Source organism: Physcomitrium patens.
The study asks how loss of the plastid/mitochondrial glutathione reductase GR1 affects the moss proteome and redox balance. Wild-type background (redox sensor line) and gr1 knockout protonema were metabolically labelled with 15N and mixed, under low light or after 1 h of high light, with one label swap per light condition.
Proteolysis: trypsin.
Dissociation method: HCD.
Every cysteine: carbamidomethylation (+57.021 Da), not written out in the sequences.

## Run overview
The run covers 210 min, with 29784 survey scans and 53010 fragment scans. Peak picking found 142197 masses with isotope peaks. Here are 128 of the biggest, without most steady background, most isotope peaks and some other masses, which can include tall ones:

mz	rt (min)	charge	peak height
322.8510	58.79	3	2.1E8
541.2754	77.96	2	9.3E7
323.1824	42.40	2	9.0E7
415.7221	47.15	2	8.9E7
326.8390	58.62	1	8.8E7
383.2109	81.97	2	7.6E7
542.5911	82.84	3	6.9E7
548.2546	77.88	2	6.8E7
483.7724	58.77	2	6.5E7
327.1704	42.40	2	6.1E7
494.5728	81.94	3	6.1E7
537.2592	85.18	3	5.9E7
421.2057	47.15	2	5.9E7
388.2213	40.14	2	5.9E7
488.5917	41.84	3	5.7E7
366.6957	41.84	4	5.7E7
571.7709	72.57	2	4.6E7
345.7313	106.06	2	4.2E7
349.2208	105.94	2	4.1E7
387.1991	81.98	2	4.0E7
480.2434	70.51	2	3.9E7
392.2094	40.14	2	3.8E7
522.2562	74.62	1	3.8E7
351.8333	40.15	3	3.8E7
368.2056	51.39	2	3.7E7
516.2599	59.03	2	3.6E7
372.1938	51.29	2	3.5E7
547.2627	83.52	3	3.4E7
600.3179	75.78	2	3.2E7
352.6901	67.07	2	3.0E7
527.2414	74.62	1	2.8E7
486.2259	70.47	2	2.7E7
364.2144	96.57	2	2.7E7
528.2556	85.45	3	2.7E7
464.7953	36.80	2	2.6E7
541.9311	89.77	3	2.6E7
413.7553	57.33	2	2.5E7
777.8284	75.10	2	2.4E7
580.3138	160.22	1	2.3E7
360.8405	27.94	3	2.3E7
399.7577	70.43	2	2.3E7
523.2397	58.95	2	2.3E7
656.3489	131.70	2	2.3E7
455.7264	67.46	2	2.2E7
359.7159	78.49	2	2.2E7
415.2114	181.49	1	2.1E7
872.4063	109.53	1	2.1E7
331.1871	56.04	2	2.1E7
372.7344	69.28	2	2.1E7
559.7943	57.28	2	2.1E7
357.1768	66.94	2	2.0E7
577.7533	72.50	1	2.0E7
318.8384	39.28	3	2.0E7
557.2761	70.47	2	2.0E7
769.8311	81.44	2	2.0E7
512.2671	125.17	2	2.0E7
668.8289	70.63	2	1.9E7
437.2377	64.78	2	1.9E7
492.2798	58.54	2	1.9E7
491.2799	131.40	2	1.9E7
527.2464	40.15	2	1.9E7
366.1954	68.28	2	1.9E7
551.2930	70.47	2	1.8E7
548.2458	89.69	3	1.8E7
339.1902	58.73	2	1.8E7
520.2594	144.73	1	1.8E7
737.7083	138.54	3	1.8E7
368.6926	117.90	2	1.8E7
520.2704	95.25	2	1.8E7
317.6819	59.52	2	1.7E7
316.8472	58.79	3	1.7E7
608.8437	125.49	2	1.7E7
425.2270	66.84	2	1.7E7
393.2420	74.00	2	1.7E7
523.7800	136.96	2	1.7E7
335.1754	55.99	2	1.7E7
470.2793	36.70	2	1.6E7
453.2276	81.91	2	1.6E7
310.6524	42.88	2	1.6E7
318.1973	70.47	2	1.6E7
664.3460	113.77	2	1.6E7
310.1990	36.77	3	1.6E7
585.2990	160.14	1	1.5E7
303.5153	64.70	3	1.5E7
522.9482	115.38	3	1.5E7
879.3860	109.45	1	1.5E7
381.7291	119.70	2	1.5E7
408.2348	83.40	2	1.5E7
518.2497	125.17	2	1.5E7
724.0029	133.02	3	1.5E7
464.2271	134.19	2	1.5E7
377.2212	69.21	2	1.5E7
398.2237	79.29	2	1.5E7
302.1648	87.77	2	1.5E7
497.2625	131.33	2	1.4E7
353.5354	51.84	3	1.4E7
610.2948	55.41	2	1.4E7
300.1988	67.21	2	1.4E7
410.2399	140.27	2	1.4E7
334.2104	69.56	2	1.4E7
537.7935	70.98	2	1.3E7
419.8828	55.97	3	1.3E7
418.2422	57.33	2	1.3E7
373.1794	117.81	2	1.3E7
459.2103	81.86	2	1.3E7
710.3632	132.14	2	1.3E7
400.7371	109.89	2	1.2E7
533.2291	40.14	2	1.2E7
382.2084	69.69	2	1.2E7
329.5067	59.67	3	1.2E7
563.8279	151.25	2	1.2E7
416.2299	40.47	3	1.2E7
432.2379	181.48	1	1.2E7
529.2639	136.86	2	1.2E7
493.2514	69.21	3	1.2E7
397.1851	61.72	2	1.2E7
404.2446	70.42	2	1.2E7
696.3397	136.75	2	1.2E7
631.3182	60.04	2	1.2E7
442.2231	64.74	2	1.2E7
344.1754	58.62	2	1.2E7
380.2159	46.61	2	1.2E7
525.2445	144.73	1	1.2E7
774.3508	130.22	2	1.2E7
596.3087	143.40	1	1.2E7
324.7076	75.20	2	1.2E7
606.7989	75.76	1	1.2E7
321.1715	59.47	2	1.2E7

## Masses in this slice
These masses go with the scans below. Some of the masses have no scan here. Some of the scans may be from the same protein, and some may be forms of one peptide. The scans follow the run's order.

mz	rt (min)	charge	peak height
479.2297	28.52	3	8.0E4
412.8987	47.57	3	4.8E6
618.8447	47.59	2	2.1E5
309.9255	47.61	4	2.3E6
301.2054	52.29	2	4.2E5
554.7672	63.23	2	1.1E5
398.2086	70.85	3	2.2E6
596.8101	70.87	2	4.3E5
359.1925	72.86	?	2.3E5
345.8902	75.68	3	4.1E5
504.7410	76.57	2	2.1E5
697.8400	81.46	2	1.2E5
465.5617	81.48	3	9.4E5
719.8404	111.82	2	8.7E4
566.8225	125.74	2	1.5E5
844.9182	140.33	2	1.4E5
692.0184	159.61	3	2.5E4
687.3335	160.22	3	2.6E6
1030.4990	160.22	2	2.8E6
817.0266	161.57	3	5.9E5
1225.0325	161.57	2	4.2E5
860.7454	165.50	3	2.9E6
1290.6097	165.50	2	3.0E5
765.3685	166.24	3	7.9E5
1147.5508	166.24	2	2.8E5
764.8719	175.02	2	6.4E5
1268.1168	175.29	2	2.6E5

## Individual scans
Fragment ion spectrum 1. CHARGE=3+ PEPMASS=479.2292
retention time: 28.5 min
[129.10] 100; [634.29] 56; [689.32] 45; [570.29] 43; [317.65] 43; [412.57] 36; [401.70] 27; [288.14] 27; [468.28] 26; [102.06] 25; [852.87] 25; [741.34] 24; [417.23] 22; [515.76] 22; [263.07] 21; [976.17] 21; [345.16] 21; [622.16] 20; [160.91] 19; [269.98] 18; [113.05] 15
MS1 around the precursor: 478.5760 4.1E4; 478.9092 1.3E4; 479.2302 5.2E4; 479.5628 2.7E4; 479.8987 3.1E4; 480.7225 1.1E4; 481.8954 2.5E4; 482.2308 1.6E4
Proposed peptide: SHHNVGGLPENM(+15.99)K (90%)
From: GMP synthase [glutamine-hydrolyzing] (LOC112286019, A9RGM9)
Peak labels:
102.06 → imm. E
129.10 → y1-H2O
288.14 → b5^2
317.65 → y5^2
345.16 → b7^2
401.70 → b8^2
570.29 → y5-CH4SO
634.29 → y5
689.32 → b7

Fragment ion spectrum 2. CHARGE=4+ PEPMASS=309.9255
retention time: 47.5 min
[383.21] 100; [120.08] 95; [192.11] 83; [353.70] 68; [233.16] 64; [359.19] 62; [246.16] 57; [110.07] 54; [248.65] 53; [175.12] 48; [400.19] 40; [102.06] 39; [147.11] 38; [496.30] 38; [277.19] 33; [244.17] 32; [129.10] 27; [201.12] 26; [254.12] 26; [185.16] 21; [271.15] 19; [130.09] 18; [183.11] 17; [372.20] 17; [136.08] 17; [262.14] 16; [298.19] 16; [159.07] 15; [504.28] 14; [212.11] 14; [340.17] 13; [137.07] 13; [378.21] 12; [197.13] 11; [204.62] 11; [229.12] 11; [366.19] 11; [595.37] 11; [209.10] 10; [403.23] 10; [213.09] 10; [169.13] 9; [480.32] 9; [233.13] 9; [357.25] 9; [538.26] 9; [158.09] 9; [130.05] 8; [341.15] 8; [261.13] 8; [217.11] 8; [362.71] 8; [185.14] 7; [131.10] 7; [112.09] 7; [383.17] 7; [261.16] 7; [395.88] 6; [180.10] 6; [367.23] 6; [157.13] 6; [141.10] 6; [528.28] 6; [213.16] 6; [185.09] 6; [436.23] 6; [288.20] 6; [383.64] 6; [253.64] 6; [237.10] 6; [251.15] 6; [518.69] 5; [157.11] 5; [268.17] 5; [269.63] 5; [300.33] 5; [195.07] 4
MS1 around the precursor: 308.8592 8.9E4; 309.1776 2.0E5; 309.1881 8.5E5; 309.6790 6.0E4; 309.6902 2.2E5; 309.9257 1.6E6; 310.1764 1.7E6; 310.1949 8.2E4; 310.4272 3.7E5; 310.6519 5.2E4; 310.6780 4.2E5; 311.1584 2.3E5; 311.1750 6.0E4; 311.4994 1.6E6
Proposed peptide: NRELEVIHAR (99%)
From: Chlorophyll a-b binding protein, chloroplastic (PHYPADRAFT_124625, P20866)
Peak labels:
102.06 → imm. E
110.07 → imm. H
112.09 → imm. R-NH3
157.11 → y1-H2O
158.09 → y1-NH3
175.12 → y1
185.16 → internal-VI-CO
192.11 → y3^2
201.12 → internal-EV-CO
209.10 → internal-HA
213.16 → internal-VI
229.12 → internal-EV
246.16 → y2
248.65 → y4^2
251.15 → internal-IH
254.12 → b2-NH3
271.15 → b2
298.19 → y5^2
353.70 → y6-H2O^2
362.71 → y6^2
366.19 → y3-NH3
372.20 → a3
383.17 → b3-NH3
383.21 → y3
400.19 → b3
496.30 → y4
528.28 → internal-RELE
595.37 → y5

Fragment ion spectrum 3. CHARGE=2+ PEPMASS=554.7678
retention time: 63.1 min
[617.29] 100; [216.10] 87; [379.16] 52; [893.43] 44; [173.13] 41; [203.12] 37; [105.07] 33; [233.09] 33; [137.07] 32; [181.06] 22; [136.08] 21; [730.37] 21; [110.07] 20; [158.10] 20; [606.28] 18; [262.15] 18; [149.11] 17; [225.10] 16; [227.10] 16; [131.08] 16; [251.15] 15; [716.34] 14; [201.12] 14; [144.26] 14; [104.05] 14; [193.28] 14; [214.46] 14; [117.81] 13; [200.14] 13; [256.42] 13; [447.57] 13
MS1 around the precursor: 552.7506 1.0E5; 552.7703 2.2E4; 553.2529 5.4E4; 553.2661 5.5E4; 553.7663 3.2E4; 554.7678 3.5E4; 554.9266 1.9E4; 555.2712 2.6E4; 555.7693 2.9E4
Proposed peptide: SQYIPEESR (99%)
From: Molybdate-anion transporter (LOC112276893, A9RMY7)
Peak labels:
136.08 → imm. Y
216.10 → b2
227.10 → internal-PE
262.15 → y2
379.16 → b3
617.29 → y5
730.37 → y6
893.43 → y7

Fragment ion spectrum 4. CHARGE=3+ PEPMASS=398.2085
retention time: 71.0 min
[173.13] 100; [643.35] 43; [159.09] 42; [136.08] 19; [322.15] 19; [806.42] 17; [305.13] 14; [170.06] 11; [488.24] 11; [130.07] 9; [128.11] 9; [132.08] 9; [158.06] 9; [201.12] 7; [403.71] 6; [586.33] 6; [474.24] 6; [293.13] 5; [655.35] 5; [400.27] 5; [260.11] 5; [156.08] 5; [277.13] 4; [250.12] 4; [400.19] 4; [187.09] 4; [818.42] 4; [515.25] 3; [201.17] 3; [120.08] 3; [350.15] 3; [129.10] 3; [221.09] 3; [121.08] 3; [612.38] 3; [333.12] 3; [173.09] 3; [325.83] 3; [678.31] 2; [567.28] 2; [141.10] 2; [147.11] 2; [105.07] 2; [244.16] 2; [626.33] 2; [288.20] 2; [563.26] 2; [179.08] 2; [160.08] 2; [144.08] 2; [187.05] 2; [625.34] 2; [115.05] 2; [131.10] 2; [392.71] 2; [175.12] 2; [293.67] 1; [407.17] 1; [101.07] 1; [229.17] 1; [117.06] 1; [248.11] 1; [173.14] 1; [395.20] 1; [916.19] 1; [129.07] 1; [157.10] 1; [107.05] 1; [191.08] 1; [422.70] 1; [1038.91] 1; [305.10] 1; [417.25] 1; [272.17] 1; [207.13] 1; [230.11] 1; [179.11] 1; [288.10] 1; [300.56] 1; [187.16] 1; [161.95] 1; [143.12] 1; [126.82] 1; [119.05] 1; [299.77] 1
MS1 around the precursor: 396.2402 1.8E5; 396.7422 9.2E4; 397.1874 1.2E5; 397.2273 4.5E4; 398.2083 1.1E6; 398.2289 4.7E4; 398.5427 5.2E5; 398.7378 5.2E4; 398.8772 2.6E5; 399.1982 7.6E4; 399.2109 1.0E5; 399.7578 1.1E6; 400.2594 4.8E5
Proposed peptide: SIWYGADRPK (99%)
From: Chlorophyll a-b binding protein, chloroplastic (PHYPADRAFT_124625, P20866)
Peak labels:
101.07 → internal-GA-CO
129.07 → internal-GA
129.10 → y1-H2O
136.08 → imm. Y
147.11 → y1
159.09 → imm. W
173.13 → a2
201.12 → b2
221.09 → internal-YG
244.16 → y2
293.67 → y5^2
322.15 → internal-WY-CO
350.15 → internal-WY
395.20 → y7-NH3^2
400.19 → internal-GADR
400.27 → y3
403.71 → y7^2
488.24 → y8-NH3^2
586.33 → y5
625.34 → y6-H2O
626.33 → y6-NH3
643.35 → y6
806.42 → y7

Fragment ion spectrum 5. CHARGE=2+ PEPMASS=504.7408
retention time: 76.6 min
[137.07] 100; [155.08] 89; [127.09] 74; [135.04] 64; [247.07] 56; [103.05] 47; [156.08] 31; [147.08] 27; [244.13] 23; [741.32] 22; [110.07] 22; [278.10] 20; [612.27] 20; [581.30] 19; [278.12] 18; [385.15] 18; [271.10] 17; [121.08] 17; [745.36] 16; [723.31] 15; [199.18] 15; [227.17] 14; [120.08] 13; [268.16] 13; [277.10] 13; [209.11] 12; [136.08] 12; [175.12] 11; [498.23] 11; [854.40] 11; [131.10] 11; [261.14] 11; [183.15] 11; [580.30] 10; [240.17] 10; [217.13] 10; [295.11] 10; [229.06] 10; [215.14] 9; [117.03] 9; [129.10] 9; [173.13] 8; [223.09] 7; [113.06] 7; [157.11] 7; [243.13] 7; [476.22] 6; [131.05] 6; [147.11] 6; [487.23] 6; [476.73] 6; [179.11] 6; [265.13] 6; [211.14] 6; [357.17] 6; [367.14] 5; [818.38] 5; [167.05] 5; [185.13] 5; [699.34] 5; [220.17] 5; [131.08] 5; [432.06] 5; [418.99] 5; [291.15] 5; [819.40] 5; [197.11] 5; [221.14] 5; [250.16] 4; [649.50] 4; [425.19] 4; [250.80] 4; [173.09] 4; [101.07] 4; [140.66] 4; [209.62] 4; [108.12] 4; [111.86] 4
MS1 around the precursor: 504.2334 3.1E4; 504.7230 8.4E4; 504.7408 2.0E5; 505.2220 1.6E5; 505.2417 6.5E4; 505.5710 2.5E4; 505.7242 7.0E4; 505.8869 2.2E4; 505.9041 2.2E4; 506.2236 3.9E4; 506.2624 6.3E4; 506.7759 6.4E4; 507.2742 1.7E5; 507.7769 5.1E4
Proposed peptide: GPLENLNDH (99%)
From: Chlorophyll a-b binding protein, chloroplastic (PHYPADRAFT_124625, P20866)
Peak labels:
110.07 → imm. H
127.09 → a2
137.07 → b2-H2O
155.08 → b2
156.08 → y1
183.15 → internal-PL-CO
211.14 → internal-PL
240.17 → a3
250.16 → b3-H2O
268.16 → b3
271.10 → y2
357.17 → internal-LEN
367.14 → y3-H2O
385.15 → y3
476.22 → y8^2
498.23 → y4
612.27 → y5
723.31 → y6-H2O
741.32 → y6
854.40 → y7

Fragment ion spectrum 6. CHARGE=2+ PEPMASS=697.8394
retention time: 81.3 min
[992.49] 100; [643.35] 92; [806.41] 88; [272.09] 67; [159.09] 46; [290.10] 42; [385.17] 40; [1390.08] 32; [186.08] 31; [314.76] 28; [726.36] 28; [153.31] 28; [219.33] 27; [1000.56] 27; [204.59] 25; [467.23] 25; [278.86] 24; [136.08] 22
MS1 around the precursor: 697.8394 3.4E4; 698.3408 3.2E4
Proposed peptide: SDSIWYGADRPK (90%)
From: Chlorophyll a-b binding protein, chloroplastic (PHYPADRAFT_124625, P20866)
Peak labels:
136.08 → imm. Y
159.09 → imm. W
272.09 → b3-H2O
290.10 → b3
385.17 → b4-H2O
643.35 → y6
806.41 → y7
992.49 → y8

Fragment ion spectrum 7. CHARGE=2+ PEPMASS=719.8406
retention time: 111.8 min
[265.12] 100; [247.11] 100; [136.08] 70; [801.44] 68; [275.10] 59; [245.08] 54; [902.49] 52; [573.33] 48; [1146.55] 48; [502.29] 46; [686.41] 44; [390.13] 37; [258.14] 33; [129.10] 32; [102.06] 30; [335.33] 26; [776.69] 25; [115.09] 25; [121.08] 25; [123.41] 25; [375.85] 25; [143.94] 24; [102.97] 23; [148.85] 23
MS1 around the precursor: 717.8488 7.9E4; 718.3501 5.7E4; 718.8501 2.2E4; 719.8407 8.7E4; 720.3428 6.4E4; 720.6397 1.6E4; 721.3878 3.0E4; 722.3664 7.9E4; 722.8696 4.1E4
Proposed peptide: EYDETDLANLQK (99%)
From: Translation machinery associated TMA7 (PHYPA_028873, A0A2K1IG76)
Peak labels:
102.06 → a1
129.10 → y1-H2O
136.08 → imm. Y
245.08 → internal-DE
258.14 → y2-NH3
265.12 → a2
275.10 → b2-H2O
390.13 → b3-H2O
502.29 → y4
573.33 → y5
686.41 → y6
801.44 → y7
902.49 → y8
1146.55 → y10

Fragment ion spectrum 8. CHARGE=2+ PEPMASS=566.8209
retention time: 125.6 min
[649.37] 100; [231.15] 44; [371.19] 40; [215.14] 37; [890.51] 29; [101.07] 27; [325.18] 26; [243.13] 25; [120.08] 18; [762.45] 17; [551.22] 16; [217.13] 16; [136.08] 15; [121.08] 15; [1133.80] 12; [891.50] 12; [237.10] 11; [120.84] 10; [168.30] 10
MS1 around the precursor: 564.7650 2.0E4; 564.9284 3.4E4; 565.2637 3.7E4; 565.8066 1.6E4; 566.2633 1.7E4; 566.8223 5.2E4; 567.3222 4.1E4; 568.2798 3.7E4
Proposed peptide: LEQLPTLYR (90%)
From: Peroxisomal membrane protein MPV17 (LOC112272953, A0A2K1IV30)
Peak labels:
101.07 → imm. Q
136.08 → imm. Y
215.14 → a2
243.13 → b2
325.18 → y5^2
371.19 → b3
649.37 → y5
762.45 → y6
890.51 → y7

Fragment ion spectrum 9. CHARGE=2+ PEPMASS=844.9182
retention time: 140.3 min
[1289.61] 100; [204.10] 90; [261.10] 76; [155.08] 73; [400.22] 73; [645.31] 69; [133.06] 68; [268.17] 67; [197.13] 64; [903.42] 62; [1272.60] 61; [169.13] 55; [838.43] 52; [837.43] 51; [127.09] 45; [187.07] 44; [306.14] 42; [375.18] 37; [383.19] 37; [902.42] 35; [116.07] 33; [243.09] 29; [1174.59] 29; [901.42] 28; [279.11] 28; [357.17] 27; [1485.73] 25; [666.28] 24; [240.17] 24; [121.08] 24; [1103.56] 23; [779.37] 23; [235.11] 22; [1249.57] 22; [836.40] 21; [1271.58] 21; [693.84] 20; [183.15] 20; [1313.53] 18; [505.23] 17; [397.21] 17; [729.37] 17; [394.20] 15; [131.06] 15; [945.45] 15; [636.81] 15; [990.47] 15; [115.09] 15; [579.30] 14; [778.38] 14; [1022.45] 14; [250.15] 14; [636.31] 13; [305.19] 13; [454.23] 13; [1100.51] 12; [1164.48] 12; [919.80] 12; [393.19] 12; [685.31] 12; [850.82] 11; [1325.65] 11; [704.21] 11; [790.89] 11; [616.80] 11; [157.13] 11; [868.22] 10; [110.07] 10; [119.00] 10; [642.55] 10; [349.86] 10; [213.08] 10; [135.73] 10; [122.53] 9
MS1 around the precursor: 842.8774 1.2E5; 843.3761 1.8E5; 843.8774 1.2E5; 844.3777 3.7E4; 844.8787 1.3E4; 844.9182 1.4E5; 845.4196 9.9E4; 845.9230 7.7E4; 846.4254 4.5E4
Proposed peptide: GPLENLNDHLADPVAN (99%)
From: Chlorophyll a-b binding protein, chloroplastic (PHYPADRAFT_124625, P20866)
Peak labels:
110.07 → imm. H
127.09 → a2
133.06 → y1
155.08 → b2
169.13 → internal-PV-CO
187.07 → y2-NH3
197.13 → internal-PV
204.10 → y2
213.08 → internal-DP
240.17 → a3
250.15 → b3-H2O
268.17 → b3
383.19 → y4-NH3
397.21 → b4
400.22 → y4
454.23 → internal-PLEN
645.31 → b12^2
685.31 → b13-NH3^2
693.84 → b13^2
836.40 → p-NH3^2
990.47 → b9
1103.56 → b10
1174.59 → b11
1289.61 → b12
1485.73 → b14

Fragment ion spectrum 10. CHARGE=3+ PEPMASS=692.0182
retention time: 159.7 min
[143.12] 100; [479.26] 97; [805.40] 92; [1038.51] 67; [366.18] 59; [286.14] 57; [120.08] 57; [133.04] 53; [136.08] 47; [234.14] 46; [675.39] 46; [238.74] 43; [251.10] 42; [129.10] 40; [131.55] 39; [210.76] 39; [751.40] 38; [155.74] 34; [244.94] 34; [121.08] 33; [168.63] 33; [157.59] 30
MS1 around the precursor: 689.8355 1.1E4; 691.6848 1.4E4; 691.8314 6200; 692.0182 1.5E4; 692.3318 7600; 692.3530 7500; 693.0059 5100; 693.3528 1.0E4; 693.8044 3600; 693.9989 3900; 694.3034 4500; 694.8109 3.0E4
Proposed peptide: DLHLPVTCVDATEQFLSK isolated at M+1 (90%)
From: GMP synthase [glutamine-hydrolyzing] (LOC112286019, A9RGM9)
Peak labels:
120.08 → imm. F
129.10 → y1-H2O
133.04 → imm. C(cam)
234.14 → y2
286.14 → internal-VDA
366.18 → b3
479.26 → b4
675.39 → b6
751.40 → y6
1038.51 → y9

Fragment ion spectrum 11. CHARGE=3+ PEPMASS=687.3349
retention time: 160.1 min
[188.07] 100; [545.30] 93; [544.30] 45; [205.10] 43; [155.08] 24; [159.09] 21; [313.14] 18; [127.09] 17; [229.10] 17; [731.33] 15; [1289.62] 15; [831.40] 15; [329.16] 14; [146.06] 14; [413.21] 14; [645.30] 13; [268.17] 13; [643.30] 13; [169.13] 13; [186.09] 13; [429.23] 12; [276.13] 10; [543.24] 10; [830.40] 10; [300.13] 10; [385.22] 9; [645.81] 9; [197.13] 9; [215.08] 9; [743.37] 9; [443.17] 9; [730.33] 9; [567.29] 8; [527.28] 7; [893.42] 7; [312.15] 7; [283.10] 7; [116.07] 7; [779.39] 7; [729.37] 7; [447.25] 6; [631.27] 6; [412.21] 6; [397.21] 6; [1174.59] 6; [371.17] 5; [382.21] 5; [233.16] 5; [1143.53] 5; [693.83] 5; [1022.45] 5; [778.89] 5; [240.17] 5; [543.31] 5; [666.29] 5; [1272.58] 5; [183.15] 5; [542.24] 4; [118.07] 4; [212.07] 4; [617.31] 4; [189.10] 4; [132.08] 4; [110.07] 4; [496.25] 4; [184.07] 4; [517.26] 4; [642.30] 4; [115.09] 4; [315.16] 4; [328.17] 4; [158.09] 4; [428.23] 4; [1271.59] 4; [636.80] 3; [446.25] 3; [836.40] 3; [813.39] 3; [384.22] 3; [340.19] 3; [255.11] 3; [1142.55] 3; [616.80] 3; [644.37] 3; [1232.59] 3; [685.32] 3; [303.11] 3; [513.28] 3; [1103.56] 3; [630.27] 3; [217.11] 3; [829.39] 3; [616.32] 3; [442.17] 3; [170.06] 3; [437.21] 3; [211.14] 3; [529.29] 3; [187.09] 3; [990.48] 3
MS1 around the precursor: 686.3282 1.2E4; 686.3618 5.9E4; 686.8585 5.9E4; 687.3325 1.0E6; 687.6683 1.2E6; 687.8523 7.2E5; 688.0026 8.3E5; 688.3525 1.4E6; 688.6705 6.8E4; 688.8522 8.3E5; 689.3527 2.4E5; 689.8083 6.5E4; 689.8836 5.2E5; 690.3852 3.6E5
Relative to scan 9, this peptide measures about 371.16 Da heavier. Shared peaks include that scan's b2, b3, b4, b9, b10, b11, b12 and b13^2.
Proposed peptide: GPLENLNDHLADPVANNAW (99%)
From: Chlorophyll a-b binding protein, chloroplastic (PHYPADRAFT_124625, P20866)
Peak labels:
110.07 → imm. H
127.09 → a2
155.08 → b2
159.09 → imm. W
187.09 → y1-H2O
205.10 → y1
240.17 → a3
268.17 → b3
276.13 → y2
300.13 → internal-ANN
340.19 → internal-PLE
371.17 → internal-ANNA
382.21 → internal-PVAN
397.21 → b4
437.21 → internal-DHLA
496.25 → internal-PVANN
567.29 → internal-PVANNA
636.80 → b12-NH3^2
685.32 → b13-NH3^2
693.83 → b13^2
743.37 → b14^2
778.89 → b15^2
779.39 → b15^2+i
990.48 → b9
1103.56 → b10
1174.59 → b11
1271.59 → b12-H2O
1272.58 → b12-NH3
1289.62 → b12

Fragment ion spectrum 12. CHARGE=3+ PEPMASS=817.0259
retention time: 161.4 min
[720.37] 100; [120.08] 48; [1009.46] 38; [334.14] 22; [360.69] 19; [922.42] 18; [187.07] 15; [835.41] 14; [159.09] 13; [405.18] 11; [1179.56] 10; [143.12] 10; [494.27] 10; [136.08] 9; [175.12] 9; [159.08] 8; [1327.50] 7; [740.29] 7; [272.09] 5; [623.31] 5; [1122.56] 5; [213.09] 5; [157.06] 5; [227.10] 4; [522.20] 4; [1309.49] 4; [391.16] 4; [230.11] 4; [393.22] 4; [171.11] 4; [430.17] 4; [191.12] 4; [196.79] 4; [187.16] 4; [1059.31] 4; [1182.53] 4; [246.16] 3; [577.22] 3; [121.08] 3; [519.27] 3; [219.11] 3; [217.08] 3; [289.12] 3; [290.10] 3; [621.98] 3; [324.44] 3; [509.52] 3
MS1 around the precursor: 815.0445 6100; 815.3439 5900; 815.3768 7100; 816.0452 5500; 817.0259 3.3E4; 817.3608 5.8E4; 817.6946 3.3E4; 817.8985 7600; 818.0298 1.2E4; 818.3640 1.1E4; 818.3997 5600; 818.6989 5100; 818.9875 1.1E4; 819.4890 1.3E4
Proposed peptide: GEFAGDYGWDTAGLSSDPETFAR (99%)
From: Chlorophyll a-b binding protein, chloroplastic (PHYPADRAFT_124625, P20866)
Peak labels:
120.08 → imm. F
136.08 → imm. Y
143.12 → internal-GL-CO
159.08 → a2
159.09 → imm. W
171.11 → internal-GL
175.12 → y1
187.07 → b2
191.12 → internal-FA-CO
213.09 → internal-DP
217.08 → internal-DT
219.11 → internal-FA
227.10 → internal-PE
230.11 → internal-TAG
246.16 → y2
272.09 → internal-SSD-H2O
290.10 → internal-SSD
334.14 → b3
360.69 → y6^2
391.16 → internal-FAGD
393.22 → y3
405.18 → b4
494.27 → y4
522.20 → internal-DYGW
577.22 → b6
623.31 → y5
720.37 → y6
740.29 → b7
835.41 → y7
922.42 → y8
1009.46 → y9
1122.56 → y10
1179.56 → y11
1327.50 → b13

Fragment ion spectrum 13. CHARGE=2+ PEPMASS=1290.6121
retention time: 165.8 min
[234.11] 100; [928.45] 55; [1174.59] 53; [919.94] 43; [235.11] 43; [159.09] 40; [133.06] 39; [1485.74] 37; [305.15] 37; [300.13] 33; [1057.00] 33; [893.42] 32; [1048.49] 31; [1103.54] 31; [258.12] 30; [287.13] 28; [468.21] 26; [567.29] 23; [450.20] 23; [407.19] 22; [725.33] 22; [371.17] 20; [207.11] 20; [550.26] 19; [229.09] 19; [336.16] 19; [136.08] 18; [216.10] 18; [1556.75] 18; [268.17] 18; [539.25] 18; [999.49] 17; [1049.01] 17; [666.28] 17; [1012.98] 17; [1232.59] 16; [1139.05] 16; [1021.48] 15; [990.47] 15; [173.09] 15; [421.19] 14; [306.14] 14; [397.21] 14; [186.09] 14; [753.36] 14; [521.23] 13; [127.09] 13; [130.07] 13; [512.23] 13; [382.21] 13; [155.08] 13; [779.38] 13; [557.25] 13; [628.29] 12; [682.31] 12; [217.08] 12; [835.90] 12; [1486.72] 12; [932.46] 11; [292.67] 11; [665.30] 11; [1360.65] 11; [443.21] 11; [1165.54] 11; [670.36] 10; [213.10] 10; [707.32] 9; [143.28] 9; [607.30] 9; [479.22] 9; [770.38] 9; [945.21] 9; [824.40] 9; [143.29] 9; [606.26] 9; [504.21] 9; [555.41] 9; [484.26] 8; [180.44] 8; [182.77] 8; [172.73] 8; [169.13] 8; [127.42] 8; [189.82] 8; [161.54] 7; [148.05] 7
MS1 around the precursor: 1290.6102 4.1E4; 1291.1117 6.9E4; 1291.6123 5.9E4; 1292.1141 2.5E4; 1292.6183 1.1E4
Against scan 11, this peptide measures about 520.23 Da heavier. Shared peaks include scan 11's b2, b3, b4, b9, b10 and b11. Shifted by that mass: that scan's y1 to 725.33 (y6 here).
Proposed peptide: GPLENLNDHLADPVANNAWAYATN (99%)
From: Chlorophyll a-b binding protein, chloroplastic (PHYPADRAFT_124625, P20866)
Peak labels:
127.09 → a2
133.06 → y1
136.08 → imm. Y
155.08 → b2
159.09 → imm. W
173.09 → internal-AT
186.09 → internal-AN
207.11 → internal-AY-CO
216.10 → y2-H2O
217.08 → y2-NH3
229.09 → internal-NN
234.11 → y2
235.11 → internal-AY
258.12 → internal-AW
268.17 → b3
287.13 → y3-H2O
300.13 → internal-ANN
305.15 → y3
306.14 → internal-AYA
336.16 → internal-YAT
371.17 → internal-ANNA
382.21 → internal-PVAN
397.21 → b4
407.19 → internal-AYAT
421.19 → internal-WAY
450.20 → y4-H2O
468.21 → y4
521.23 → y5-H2O
539.25 → y5
567.29 → internal-PVANNA
607.30 → b6-NH3
707.32 → y6-H2O
725.33 → y6
770.38 → b15-NH3^2
835.90 → b16^2
919.94 → b18-NH3^2
928.45 → b18^2
990.47 → b9
1012.98 → b19-NH3^2
1021.48 → b19^2
1048.49 → b20-NH3^2
1057.00 → b20^2
1103.54 → b10
1165.54 → b22-NH3^2
1174.59 → b11
1485.74 → b14
1556.75 → b15

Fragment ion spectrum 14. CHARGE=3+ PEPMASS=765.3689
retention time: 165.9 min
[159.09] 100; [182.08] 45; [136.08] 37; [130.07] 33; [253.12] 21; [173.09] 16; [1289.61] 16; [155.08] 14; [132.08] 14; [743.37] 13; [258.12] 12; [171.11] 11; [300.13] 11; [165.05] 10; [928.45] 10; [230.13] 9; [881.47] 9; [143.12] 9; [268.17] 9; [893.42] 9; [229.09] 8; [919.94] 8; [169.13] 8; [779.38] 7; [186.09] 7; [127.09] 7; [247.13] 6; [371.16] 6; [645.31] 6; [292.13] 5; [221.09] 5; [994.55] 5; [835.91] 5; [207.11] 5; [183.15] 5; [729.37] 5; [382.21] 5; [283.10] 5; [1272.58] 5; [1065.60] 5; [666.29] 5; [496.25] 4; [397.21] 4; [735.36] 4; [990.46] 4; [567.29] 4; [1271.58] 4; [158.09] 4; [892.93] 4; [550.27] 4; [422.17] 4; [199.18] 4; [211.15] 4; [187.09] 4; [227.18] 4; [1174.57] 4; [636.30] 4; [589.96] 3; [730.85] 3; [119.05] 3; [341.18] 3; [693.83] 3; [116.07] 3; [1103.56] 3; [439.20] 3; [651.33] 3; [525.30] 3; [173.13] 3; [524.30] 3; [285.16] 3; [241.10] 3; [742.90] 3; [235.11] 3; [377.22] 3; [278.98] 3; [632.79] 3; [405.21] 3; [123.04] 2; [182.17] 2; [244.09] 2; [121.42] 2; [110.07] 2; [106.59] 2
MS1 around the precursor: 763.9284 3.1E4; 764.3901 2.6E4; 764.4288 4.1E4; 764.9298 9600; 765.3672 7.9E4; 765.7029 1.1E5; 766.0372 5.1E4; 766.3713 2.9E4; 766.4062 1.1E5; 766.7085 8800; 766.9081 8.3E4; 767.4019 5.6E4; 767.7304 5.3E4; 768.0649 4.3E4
Against scan 11, the neutral mass is about 234.10 Da heavier. Recurring here: scan 11's b3, b4, b9, b10, b11, b12, b13^2 and b14^2. Moved by the same mass: that scan's y1 to 439.20 (y3 here).
Proposed peptide: GPLENLNDHLADPVANNAWAY (99%)
From: Chlorophyll a-b binding protein, chloroplastic (PHYPADRAFT_124625, P20866)
Peak labels:
110.07 → imm. H
127.09 → a2
136.08 → imm. Y
143.12 → internal-VA-CO
155.08 → b2
159.09 → imm. W
171.11 → internal-VA
182.08 → y1
183.15 → internal-PL-CO
186.09 → internal-AN
211.15 → internal-PL
229.09 → internal-NN
230.13 → internal-AW-CO
235.11 → y2-H2O
244.09 → internal-EN
253.12 → y2
258.12 → internal-AW
268.17 → b3
285.16 → internal-VAN
300.13 → internal-ANN
371.16 → internal-ANNA
382.21 → internal-PVAN
397.21 → b4
439.20 → y3
496.25 → internal-PVANN
567.29 → internal-PVANNA
636.30 → b12-H2O^2
645.31 → b12^2
693.83 → b13^2
743.37 → b14^2
835.91 → b16^2
892.93 → b17^2
919.94 → b18-NH3^2
928.45 → b18^2
990.46 → b9
1103.56 → b10
1174.57 → b11
1271.58 → b12-H2O
1272.58 → b12-NH3
1289.61 → b12

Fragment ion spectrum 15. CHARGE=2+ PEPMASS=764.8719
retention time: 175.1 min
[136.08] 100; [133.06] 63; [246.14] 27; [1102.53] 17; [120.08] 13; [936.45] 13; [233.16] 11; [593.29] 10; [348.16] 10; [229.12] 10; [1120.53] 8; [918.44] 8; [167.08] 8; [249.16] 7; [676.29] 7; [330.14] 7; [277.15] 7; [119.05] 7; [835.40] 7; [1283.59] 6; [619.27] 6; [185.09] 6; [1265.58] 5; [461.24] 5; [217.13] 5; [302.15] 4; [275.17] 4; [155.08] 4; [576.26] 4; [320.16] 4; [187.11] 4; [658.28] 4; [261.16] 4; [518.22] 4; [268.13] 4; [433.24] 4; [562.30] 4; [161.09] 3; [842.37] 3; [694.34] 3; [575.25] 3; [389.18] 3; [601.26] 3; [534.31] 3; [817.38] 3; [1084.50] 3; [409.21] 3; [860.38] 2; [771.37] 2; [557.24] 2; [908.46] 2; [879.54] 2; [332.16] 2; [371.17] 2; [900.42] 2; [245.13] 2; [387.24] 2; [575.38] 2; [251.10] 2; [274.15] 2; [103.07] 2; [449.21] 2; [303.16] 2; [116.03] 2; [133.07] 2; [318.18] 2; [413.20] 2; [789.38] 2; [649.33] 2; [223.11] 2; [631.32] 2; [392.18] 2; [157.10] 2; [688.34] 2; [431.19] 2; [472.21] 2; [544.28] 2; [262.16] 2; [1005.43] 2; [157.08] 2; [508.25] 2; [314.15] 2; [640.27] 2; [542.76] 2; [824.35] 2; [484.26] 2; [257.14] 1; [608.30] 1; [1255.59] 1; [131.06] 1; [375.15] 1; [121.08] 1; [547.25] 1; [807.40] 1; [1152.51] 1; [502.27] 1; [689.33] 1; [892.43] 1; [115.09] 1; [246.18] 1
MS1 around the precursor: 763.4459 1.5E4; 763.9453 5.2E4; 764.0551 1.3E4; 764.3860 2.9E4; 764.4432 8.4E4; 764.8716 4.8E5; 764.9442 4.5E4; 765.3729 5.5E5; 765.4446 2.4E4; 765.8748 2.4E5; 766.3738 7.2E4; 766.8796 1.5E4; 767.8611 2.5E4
Proposed peptide: FLGPFSGETPSYLN (99%)
From: Chlorophyll a-b binding protein, chloroplastic (PHYPADRAFT_124625, P20866)
Peak labels:
116.03 → y1-NH3
120.08 → imm. F
133.06 → y1
136.08 → imm. Y
155.08 → internal-GP
157.10 → internal-PS-CO
167.08 → internal-PS-H2O
185.09 → internal-PS
217.13 → internal-PF-CO
223.11 → internal-SY-CO
229.12 → y2-NH3
233.16 → a2
245.13 → internal-PF
246.14 → y2
249.16 → internal-YL-CO
251.10 → internal-SY
261.16 → b2
277.15 → internal-YL
302.15 → internal-GPF
314.15 → internal-PFS-H2O
318.18 → b3
330.14 → internal-PSY-H2O
332.16 → internal-PFS
348.16 → internal-PSY
375.15 → internal-SGET
389.18 → internal-GPFS
392.18 → y3-NH3
409.21 → y3
461.24 → internal-PSYL
518.22 → internal-PFSGE
534.31 → a5
562.30 → b5
576.26 → y5-NH3
593.29 → y5
619.27 → internal-PFSGET
631.32 → b6-H2O
649.33 → b6
688.34 → b7-H2O
694.34 → y6
807.40 → a8
817.38 → b8-H2O
835.40 → b8
918.44 → b9-H2O
936.45 → b9
1102.53 → b11-H2O
1120.53 → b11
1265.58 → b12-H2O
1283.59 → b12

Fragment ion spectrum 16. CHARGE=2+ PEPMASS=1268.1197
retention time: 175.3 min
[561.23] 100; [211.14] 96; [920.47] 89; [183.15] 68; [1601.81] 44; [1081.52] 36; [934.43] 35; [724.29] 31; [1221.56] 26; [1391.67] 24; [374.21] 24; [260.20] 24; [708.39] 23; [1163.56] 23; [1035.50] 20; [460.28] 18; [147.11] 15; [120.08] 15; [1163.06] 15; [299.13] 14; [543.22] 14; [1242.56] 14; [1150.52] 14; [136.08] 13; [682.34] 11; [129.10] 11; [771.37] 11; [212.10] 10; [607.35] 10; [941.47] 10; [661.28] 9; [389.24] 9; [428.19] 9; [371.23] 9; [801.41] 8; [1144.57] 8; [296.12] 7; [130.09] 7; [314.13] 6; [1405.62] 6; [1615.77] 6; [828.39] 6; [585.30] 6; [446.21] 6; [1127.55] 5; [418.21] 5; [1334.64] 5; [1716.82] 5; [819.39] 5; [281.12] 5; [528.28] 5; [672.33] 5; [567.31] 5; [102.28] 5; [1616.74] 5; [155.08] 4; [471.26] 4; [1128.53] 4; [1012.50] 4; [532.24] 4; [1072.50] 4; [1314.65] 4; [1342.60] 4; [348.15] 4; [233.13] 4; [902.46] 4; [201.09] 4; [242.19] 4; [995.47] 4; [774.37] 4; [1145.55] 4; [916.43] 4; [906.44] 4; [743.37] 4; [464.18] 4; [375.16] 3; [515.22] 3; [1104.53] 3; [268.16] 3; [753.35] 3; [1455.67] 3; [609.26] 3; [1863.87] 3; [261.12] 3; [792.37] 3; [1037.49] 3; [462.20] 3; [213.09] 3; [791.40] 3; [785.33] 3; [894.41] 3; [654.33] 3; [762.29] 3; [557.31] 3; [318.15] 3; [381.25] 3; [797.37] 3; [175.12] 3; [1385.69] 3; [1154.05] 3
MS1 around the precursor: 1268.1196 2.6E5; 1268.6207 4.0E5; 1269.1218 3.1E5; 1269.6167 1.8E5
Proposed peptide: PIYPGGSFDPLGLADDPDTFAELK (99%)
From: Chlorophyll a-b binding protein, chloroplastic (PHYPADRAFT_124625, P20866)
Peak labels:
120.08 → imm. F
129.10 → y1-H2O
130.09 → y1-NH3
136.08 → imm. Y
147.11 → y1
155.08 → internal-PG
183.15 → a2
201.09 → internal-AE
211.14 → b2
212.10 → internal-PGG
213.09 → internal-DP
233.13 → internal-YP-CO
242.19 → y2-H2O
260.20 → y2
261.12 → internal-YP
268.16 → internal-PLG
296.12 → internal-PDT-H2O
299.13 → internal-PGGS
314.13 → internal-PDT
318.15 → internal-YPG
348.15 → internal-FAE
371.23 → y3-H2O
374.21 → b3
375.16 → internal-YPGG
381.25 → internal-PLGL
389.24 → y3
460.28 → y4
471.26 → b4
528.28 → b5
532.24 → internal-PDTFA
557.31 → a6
561.23 → internal-PGGSFD
567.31 → internal-PLGLAD
585.30 → b6
607.35 → y5
654.33 → b7-H2O
661.28 → internal-PDTFAE
672.33 → b7
708.39 → y6
791.40 → a8
801.41 → y15^2
819.39 → b8
902.46 → y8-H2O
906.44 → a9
916.43 → b9-H2O
920.47 → y8
934.43 → b9
995.47 → y19-H2O^2
1035.50 → y9
1072.50 → y21-H2O^2
1081.52 → y21^2
1144.57 → b11
1150.52 → y10
1154.05 → y22-H2O^2
1163.06 → y22^2
1163.56 → y22^2+i
1221.56 → y11
1334.64 → y12
1385.69 → b14
1391.67 → y13
1601.81 → y15
1615.77 → b16
1716.82 → y16
1863.87 → y17

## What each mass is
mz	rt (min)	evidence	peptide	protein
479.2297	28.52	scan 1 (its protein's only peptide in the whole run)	SHHNVGGLPENM(+15.99)K	GMP synthase [glutamine-hydrolyzing] (A9RGM9) (rests on one peptide)
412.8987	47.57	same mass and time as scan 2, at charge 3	NRELEVIHAR	PHYPADRAFT_124625
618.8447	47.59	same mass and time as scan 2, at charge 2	NRELEVIHAR	PHYPADRAFT_124625
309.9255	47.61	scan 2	NRELEVIHAR	PHYPADRAFT_124625
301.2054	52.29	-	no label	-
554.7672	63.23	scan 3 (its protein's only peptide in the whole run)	SQYIPEESR	Molybdate-anion transporter (A9RMY7) (rests on one peptide)
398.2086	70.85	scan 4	SIWYGADRPK	PHYPADRAFT_124625
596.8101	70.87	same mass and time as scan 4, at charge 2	SIWYGADRPK	PHYPADRAFT_124625
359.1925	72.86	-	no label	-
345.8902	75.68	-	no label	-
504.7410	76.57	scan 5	GPLENLNDH	PHYPADRAFT_124625
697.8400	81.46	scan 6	SDSIWYGADRPK	PHYPADRAFT_124625
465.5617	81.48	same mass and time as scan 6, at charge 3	SDSIWYGADRPK	PHYPADRAFT_124625
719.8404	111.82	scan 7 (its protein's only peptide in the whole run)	EYDETDLANLQK	Translation machinery associated TMA7 (A0A2K1IG76) (rests on one peptide)
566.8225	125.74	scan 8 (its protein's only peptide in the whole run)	LEQLPTLYR	Peroxisomal membrane protein MPV17 (A0A2K1IV30) (rests on one peptide)
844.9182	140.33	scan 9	GPLENLNDHLADPVAN	PHYPADRAFT_124625
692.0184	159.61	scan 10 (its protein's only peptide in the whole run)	DLHLPVTCVDATEQFLSK isolated at M+1	GMP synthase [glutamine-hydrolyzing] (A9RGM9) (rests on one peptide)
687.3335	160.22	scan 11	GPLENLNDHLADPVANNAW	PHYPADRAFT_124625
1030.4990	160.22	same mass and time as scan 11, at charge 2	GPLENLNDHLADPVANNAW	PHYPADRAFT_124625
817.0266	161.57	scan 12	GEFAGDYGWDTAGLSSDPETFAR	PHYPADRAFT_124625
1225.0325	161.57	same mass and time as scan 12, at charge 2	GEFAGDYGWDTAGLSSDPETFAR	PHYPADRAFT_124625
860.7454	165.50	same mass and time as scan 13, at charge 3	GPLENLNDHLADPVANNAWAYATN	PHYPADRAFT_124625
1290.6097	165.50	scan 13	GPLENLNDHLADPVANNAWAYATN	PHYPADRAFT_124625
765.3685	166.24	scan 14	GPLENLNDHLADPVANNAWAY	PHYPADRAFT_124625
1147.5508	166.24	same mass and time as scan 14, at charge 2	GPLENLNDHLADPVANNAWAY	PHYPADRAFT_124625
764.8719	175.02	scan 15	FLGPFSGETPSYLN	PHYPADRAFT_124625
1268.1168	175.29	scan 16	PIYPGGSFDPLGLADDPDTFAELK	PHYPADRAFT_124625

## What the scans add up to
- Scans 1 and 10: 2 peptides of GMP synthase [glutamine-hydrolyzing] (LOC112286019, A9RGM9). These scans cover residues 288-305 and 373-385 of its 542 residues.
- Scans 2, 4, 5, 6, 9, 11, 12, 13, 14, 15 and 16: 11 peptides of Chlorophyll a-b binding protein, chloroplastic (PHYPADRAFT_124625, P20866). These scans cover residues 47-105, 189-212 and 239-262 of its 267 residues.